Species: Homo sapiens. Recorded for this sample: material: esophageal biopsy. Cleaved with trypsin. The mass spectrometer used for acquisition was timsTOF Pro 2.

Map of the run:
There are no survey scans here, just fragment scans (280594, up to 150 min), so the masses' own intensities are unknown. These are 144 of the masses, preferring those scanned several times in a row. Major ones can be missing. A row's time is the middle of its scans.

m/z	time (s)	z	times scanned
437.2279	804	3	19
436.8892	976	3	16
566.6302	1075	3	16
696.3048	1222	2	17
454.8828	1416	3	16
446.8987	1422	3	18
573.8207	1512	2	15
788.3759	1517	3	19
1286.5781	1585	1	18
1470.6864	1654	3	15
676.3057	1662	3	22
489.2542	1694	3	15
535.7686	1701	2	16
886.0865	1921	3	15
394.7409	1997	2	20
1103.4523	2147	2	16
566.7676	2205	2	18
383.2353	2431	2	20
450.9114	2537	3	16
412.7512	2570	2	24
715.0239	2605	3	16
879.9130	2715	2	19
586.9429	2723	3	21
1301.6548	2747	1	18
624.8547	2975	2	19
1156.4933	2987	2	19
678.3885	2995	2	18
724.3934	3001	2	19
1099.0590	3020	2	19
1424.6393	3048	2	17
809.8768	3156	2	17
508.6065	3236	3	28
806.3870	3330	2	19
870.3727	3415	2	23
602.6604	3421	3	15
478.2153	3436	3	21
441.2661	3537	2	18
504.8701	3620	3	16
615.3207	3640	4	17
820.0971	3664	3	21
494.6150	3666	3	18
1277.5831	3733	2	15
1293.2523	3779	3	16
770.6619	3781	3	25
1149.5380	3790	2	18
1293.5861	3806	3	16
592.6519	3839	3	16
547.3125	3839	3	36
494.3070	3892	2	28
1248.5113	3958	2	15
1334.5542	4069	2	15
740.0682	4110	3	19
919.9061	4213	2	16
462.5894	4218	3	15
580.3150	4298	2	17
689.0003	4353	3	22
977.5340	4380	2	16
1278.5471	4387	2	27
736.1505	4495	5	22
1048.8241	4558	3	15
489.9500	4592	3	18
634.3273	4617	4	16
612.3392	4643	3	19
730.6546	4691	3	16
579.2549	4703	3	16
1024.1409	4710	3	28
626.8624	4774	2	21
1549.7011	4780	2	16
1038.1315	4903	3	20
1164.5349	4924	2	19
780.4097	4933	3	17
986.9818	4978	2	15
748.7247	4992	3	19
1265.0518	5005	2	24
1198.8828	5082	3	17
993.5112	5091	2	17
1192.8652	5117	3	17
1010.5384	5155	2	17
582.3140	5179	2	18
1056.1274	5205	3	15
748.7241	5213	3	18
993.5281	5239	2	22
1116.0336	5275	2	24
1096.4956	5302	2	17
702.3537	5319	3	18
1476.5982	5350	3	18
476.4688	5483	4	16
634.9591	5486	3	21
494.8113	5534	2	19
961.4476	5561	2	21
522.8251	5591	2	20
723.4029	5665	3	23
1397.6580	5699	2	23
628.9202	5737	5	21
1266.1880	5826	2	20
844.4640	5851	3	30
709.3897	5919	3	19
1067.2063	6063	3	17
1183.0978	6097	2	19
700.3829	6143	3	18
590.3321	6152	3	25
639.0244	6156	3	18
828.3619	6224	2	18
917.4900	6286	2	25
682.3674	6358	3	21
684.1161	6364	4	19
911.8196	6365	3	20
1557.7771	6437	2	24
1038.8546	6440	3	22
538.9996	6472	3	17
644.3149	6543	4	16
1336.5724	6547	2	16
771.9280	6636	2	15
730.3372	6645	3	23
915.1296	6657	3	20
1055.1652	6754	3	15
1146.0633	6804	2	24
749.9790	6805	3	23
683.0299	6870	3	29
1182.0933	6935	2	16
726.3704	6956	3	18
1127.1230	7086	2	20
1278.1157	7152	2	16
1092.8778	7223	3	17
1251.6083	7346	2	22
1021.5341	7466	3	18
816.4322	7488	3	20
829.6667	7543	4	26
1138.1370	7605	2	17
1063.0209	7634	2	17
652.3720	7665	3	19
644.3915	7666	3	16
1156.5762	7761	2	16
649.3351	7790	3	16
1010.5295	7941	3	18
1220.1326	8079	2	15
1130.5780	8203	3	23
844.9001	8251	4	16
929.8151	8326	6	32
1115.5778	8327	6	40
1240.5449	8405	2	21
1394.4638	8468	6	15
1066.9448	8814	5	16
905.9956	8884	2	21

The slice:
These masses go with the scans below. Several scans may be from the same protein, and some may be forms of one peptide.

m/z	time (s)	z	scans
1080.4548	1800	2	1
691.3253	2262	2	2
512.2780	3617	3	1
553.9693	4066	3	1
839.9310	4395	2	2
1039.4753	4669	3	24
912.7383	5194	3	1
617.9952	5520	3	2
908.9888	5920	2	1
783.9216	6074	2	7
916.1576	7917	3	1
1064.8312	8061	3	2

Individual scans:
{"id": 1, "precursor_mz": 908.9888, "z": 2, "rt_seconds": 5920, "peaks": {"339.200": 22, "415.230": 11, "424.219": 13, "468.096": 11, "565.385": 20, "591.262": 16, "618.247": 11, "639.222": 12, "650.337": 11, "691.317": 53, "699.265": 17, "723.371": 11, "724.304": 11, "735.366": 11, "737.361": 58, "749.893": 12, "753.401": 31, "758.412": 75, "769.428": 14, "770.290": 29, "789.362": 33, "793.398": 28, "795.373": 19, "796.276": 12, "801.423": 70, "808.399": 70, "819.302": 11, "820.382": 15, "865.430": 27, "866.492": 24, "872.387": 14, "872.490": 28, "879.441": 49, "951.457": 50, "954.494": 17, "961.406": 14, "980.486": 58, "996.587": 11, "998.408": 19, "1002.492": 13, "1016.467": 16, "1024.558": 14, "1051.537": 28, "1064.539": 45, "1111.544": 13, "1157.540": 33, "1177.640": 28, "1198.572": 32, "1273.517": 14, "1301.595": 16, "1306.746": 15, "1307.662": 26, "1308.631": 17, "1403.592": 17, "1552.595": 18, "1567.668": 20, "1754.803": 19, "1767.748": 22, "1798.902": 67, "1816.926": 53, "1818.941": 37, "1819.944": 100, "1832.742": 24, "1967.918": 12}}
Annotated peaks:
951.457: y(8)
1064.539: y(9) +L
758.412: y(13)^2
753.401: b(7)
866.492: b(8) +L
1024.558: b(10) +SA
749.893: y(13)-NH3^2
Possible identities: {"SDVPIQLLSATNQFQR": 0.90}
Protein: Rho guanine nucleotide exchange factor 18 (ARHGEF18, Q6ZSZ5)

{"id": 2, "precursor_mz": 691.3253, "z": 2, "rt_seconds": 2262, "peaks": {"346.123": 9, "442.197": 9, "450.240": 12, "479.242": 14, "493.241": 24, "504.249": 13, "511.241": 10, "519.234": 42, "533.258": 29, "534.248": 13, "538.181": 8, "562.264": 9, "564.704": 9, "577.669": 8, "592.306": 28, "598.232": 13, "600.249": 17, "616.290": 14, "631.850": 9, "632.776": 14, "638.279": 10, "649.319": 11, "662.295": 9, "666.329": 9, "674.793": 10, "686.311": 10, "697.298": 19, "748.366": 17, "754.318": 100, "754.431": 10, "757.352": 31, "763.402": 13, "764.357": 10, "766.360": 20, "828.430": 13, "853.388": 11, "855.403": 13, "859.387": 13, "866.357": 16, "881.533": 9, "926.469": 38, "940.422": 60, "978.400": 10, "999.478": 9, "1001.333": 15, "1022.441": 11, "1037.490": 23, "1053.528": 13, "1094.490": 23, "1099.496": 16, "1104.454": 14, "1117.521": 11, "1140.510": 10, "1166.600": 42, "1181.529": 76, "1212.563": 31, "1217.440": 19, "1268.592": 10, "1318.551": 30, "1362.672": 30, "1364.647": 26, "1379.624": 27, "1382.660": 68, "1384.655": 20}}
Annotated peaks:
598.232: y(4)
697.298: y(5) +V
754.318: y(6) +G
853.388: y(7) +V
940.422: y(8) +S
519.234: y(9)^2 +P
1094.490: y(10) +G
1181.529: y(11) +S
1117.521: y(11)-CH4SO
511.241: b(6)-H2O
Possible identities: {"SISGPSVGVM[+15.9949]EM[+15.9949]R": 0.99}
Protein: Nucleoporin NUP35 (NUP35, Q8NFH5)

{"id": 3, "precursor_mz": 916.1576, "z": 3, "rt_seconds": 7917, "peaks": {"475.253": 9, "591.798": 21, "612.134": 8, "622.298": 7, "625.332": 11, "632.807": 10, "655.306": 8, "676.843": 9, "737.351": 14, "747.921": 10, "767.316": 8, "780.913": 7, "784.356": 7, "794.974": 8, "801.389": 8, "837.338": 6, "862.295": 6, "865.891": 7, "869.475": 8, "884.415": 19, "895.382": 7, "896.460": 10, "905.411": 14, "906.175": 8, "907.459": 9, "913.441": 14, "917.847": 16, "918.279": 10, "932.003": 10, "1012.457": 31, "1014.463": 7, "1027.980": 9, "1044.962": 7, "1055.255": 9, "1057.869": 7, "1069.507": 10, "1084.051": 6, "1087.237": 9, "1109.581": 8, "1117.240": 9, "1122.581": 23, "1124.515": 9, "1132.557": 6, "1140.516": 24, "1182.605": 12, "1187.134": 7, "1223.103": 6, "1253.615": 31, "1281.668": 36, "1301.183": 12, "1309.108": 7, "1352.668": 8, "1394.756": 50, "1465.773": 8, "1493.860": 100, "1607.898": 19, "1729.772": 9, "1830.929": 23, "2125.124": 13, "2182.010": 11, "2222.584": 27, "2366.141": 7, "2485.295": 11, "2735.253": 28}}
Annotated peaks:
475.253: y(4)
737.351: y(6) +DF
884.415: y(7) +F
1012.457: y(8) +Q
1140.516: y(9) +Q
1253.615: y(10) +L
1352.668: y(11) +V
676.843: y(11)^2
1465.773: y(12) +L
1069.507: b(10)
1182.605: b(11) +I
591.798: b(11)^2
1281.668: b(12) +V
1394.756: b(13) +L
1493.860: b(14) +V
932.003: b(17)^2 +LQQ
2125.124: b(19) +FD
2485.295: b(22) +FNV
Possible identities: {"SVVPNKSNNEIVLVLQQFDFNVDK": 0.99}
Protein: SPATS2-like protein (SPATS2L, Q9NUQ6)

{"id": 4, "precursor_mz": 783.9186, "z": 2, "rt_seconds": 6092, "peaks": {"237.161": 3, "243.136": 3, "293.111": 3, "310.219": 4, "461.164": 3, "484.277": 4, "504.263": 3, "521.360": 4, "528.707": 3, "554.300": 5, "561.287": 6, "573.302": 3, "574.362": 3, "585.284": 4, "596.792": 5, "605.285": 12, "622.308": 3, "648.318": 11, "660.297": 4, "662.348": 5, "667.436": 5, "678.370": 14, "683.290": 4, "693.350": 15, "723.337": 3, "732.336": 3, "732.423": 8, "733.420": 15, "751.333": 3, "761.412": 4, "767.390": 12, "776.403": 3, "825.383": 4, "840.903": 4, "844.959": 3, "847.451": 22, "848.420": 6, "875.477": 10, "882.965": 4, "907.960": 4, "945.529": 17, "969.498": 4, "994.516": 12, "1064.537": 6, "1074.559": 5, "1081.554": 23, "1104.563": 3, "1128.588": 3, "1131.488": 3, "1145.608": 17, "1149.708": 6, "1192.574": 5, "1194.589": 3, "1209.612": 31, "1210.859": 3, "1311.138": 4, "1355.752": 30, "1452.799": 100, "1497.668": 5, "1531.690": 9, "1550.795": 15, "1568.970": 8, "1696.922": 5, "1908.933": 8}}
Annotated peaks:
504.263: y(4)
561.287: y(5) +G
648.318: y(6) +S
761.412: y(7) +L
945.529: y(9) +AL
1074.559: y(10) +E
1145.608: y(11) +A
573.302: y(11)^2
1355.752: y(13) +PL
678.370: y(13)^2
1452.799: y(14) +P
622.308: b(6)
693.350: b(7) +A
1128.588: y(11)-NH3
605.285: b(6)-NH3
Possible identities: {"NPPLAEALLSGDLEK": 0.99}
Protein: Protein DDI1 homolog 2 (DDI2, Q5TDH0)
Likely co-fragmented peptide: ELLQSFDSALQSVK (2+), giving b(4) 484.277, y(7) 732.423, y(8) 847.451, y(9) 994.516, y(10) 1081.554, y(11) 1209.612

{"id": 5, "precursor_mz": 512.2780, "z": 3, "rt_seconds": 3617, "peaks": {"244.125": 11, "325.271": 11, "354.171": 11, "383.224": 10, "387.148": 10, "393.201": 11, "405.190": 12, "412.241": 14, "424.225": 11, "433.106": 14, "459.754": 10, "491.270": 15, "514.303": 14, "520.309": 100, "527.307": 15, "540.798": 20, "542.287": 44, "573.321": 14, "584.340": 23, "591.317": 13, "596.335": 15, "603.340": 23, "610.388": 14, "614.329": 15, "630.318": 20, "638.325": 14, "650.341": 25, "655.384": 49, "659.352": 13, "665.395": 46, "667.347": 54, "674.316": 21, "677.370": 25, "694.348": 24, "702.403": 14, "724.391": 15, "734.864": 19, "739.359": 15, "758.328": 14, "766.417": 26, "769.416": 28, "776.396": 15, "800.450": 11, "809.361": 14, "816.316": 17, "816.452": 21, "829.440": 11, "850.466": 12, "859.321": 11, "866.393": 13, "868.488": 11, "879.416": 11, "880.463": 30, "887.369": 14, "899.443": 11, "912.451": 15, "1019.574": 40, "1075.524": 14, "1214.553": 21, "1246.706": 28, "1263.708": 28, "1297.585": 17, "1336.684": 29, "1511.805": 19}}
Annotated peaks:
520.309: y(4)
667.347: y(5) +M[+15.9949]
766.417: y(6) +V
880.463: y(7) +N
542.287: b(6)
655.384: b(7) +L
769.416: b(8) +N
868.488: b(9) +V
638.325: b(12)^2 +M[+15.9949]PY
659.352: y(12)-H2O^2
850.466: b(9)-H2O
Possible identities: {"KAVDAGLNVM[+15.9949]PYIK": 0.90}
Protein: Cytoplasmic aconitate hydratase (ACO1, P21399)

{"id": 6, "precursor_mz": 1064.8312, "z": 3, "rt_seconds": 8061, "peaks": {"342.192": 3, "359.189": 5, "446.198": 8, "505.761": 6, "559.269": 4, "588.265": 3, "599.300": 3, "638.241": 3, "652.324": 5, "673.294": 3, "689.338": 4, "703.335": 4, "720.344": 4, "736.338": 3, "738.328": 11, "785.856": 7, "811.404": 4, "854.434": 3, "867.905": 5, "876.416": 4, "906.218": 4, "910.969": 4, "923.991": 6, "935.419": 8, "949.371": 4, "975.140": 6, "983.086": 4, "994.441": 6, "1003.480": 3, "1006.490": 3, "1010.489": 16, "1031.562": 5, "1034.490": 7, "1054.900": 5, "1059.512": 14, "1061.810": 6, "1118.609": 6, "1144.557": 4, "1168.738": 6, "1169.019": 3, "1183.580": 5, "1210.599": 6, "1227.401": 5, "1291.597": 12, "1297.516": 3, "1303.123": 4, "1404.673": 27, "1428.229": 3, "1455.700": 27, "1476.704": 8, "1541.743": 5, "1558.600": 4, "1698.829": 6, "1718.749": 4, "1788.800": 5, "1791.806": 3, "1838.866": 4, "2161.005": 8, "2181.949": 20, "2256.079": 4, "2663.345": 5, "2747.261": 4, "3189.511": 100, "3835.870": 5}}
Annotated peaks:
359.189: y(3) +PDK
505.761: y(10)^2
1455.700: y(14)
785.856: y(15)^2 +D
1788.800: y(17) +AF
1303.123: y(24)^2
935.419: b(8)
1034.490: b(9) +V
1291.597: b(11) +EQ
1404.673: b(12) +I
2747.261: b(25)
1006.490: y(19)-H2O^2
Possible identities: {"NPVNYFAEVEQIAFDPSNM[+15.9949]PPGIEASPDK": 0.90}
Protein: Catalase (CAT, P04040)

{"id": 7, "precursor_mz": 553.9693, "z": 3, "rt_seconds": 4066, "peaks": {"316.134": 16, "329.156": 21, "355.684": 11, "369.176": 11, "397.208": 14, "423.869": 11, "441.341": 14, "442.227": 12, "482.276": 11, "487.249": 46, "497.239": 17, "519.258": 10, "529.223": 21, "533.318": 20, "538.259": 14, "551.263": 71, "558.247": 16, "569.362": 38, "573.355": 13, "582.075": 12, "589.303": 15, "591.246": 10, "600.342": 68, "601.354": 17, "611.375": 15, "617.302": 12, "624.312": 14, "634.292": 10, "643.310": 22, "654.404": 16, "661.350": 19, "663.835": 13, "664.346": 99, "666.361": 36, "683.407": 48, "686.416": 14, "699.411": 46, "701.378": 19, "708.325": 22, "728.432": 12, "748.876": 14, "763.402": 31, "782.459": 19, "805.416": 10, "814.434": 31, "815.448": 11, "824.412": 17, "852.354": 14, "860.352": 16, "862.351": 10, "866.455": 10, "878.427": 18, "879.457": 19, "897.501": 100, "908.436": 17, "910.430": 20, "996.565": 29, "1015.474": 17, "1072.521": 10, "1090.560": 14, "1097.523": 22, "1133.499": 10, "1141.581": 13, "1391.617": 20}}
Annotated peaks:
551.263: y(4)
664.346: y(5) +L
763.402: y(6) +V
878.427: y(7) +D
569.362: b(5)
683.407: b(6) +N
897.501: b(8) +VD
996.565: b(9) +V
600.342: y(5)-CH4SO
699.411: y(6)-CH4SO
814.434: y(7)-CH4SO
442.227: int(VVEN)
Possible identities: {"KLVVENVDVLTQM[+15.9949]R": 0.90}
Protein: Nck-associated protein 1 (NCKAP1, Q9Y2A7)

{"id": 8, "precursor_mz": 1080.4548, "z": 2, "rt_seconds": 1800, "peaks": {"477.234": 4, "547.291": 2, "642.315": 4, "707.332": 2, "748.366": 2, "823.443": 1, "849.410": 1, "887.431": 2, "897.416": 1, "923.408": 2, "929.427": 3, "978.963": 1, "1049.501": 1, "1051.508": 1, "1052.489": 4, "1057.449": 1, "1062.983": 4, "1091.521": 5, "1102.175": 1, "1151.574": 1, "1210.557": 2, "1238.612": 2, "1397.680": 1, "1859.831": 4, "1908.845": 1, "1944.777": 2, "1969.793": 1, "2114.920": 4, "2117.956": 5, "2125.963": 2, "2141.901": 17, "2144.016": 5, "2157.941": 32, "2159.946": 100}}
Annotated peaks:
477.234: y(4)
707.332: y(6) +TE
Possible identities: {"VDNALQSGNSQESVTEQDSK with an aluminium ion in place of three protons (+23.958 Da) (unlocalised)": 0.40, "something else": 0.60}
Protein: Immunoglobulin kappa light chain (P0DOX7) (or a close relative), if the peptide is right

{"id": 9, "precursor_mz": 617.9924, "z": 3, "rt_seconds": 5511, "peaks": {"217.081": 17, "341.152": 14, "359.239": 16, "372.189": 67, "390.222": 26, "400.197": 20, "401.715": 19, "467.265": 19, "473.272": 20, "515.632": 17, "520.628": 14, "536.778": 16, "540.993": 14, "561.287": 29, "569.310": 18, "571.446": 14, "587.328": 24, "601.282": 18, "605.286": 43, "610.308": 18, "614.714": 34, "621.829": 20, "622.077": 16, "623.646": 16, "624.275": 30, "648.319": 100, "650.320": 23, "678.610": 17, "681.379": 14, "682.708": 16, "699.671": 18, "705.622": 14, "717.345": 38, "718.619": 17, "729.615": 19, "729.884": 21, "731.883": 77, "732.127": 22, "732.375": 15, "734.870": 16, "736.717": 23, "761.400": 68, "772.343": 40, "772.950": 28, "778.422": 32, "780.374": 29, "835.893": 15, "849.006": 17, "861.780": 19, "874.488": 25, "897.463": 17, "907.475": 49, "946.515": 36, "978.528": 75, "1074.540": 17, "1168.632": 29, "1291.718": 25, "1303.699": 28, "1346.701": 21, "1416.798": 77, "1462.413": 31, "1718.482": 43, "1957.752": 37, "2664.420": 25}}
Relative to scan 4, this peptide measures about 285.13 Da heavier. The peaks in common include scan 4's y(5), y(6) and y(7).
Annotated peaks:
561.287: y(5)
648.319: y(6) +S
761.400: y(7) +L
874.488: y(8) +L
473.272: y(9)^2 +A
400.197: b(3) +ERN
778.422: b(7)
907.475: b(8) +E
1291.718: b(12)
732.375: b(14)^2 +GD
1074.540: b(10)-NH3
Possible identities: {"ERNPPLAEALLSGDLEK": 0.99}
Protein: Protein DDI1 homolog 2 (DDI2, Q5TDH0)

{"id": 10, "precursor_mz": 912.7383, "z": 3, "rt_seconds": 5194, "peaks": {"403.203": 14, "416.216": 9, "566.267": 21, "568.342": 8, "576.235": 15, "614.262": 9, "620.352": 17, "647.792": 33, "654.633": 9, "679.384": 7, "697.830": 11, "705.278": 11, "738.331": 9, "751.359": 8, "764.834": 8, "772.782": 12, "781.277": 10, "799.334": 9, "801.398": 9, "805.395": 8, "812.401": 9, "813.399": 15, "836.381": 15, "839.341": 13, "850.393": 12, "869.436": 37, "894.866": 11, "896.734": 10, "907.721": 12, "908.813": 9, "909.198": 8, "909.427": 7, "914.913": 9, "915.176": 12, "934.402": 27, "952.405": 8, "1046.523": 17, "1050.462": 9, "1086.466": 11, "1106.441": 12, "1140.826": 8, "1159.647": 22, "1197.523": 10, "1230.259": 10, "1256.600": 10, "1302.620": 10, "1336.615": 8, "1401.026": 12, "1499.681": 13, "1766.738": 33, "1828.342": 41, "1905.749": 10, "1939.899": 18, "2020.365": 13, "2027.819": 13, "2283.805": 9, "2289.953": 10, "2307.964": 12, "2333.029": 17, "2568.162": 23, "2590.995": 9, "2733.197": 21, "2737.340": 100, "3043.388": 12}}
Annotated peaks:
403.203: y(4)
566.267: y(5) +Y
812.401: y(7) +FV
869.436: y(8) +G
1499.681: y(14)
836.381: y(16)^2 +TA
647.792: b(12)^2
1766.738: b(16)
934.402: b(17)^2 +T
Possible identities: {"NM[+15.9949]KDEGFNITAGVDEETGFVYGGNR": 0.90}
Protein: Glycogen debranching enzyme (AGL, P35573)

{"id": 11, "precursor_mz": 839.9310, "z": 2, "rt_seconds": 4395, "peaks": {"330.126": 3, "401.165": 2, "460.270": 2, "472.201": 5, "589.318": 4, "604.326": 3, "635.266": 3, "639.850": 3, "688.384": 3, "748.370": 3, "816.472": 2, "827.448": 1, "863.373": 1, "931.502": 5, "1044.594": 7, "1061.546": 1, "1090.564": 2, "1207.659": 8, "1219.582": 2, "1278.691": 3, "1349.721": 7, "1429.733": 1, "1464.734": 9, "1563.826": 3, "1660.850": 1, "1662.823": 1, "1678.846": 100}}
Annotated peaks:
1207.659: y(10)
604.326: y(10)^2
1278.691: y(11) +A
639.850: y(11)^2
1349.721: y(12) +A
1464.734: y(13) +D
1563.826: y(14) +V
330.126: b(3) +DVD
401.165: b(4) +A
472.201: b(5) +A
1678.846: prec
Possible identities: {"DVDAAFMNKVELQAK": 0.90}
Protein: Keratin, type II cytoskeletal 2 oral (KRT76, Q01546) (or a close relative), a common contaminant

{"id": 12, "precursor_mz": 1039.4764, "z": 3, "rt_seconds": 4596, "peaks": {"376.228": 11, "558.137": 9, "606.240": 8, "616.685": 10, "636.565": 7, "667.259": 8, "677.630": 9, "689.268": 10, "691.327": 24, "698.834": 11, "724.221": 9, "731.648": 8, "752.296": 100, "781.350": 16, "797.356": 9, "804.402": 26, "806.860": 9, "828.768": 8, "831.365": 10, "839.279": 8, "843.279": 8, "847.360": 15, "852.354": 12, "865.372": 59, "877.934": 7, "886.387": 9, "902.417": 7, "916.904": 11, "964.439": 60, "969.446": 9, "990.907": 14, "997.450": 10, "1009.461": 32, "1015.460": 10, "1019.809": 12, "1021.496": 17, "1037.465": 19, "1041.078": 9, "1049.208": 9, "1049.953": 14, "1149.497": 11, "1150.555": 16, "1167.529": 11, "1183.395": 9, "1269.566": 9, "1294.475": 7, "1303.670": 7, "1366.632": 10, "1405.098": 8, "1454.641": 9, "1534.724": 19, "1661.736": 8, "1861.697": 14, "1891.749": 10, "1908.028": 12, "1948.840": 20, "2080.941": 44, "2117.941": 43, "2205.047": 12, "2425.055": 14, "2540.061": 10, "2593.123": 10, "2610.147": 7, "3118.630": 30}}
Annotated peaks:
752.296: y(6)
865.372: y(7) +L
964.439: y(8) +V
1150.555: y(10) +SV
1366.632: y(12) +DT
1661.736: y(15) +HAS
831.365: y(15)^2
2610.147: y(23)
781.350: b(6)
847.360: y(7)-H2O
2117.941: y(19)-H2O
2593.123: y(23)-NH3
1948.840: b(17)-H2O
Possible identities: {"TLYEME[+14.0157]LSQMQSHASDTSVVLSM[+15.9949]DNNR": 0.25, "TLYE[+14.0157]MELSQMQSHASDTSVVLSM[+15.9949]DNNR": 0.10, "something else": 0.65}
Protein: Keratin, type II cytoskeletal 2 oral (KRT76, Q01546) (or a close relative), a common contaminant, if the peptide is right

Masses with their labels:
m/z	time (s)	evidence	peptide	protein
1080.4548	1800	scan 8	VDNALQSGNSQESVTEQDSK and an aluminium ion in place of three protons (+23.958 Da), position not fixed by the fragments (only a guess)	Immunoglobulin kappa light chain (P0DOX7) (or a close relative), if the peptide is right
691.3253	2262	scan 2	SISGPSVGVM[+15.9949]EM[+15.9949]R	NUP35
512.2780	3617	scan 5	KAVDAGLNVM[+15.9949]PYIK	ACO1
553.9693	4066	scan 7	KLVVENVDVLTQM[+15.9949]R	NCKAP1
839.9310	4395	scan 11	DVDAAFMNKVELQAK	KRT76 (or a close relative), a contaminant
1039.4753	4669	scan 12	TLYEME[+14.0157]LSQMQSHASDTSVVLSM[+15.9949]DNNR (only a guess)	KRT76 (or a close relative), a contaminant, if the peptide is right
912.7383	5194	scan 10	NM[+15.9949]KDEGFNITAGVDEETGFVYGGNR	AGL
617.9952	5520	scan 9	ERNPPLAEALLSGDLEK	DDI2
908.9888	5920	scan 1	SDVPIQLLSATNQFQR	ARHGEF18
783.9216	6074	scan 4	NPPLAEALLSGDLEK	DDI2
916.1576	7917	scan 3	SVVPNKSNNEIVLVLQQFDFNVDK	SPATS2L
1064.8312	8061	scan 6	NPVNYFAEVEQIAFDPSNM[+15.9949]PPGIEASPDK	CAT

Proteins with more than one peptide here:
- Scans 4 and 9: 2 peptides of Protein DDI1 homolog 2 (DDI2, Q5TDH0). These scans cover residues 154-170 of its 399 residues.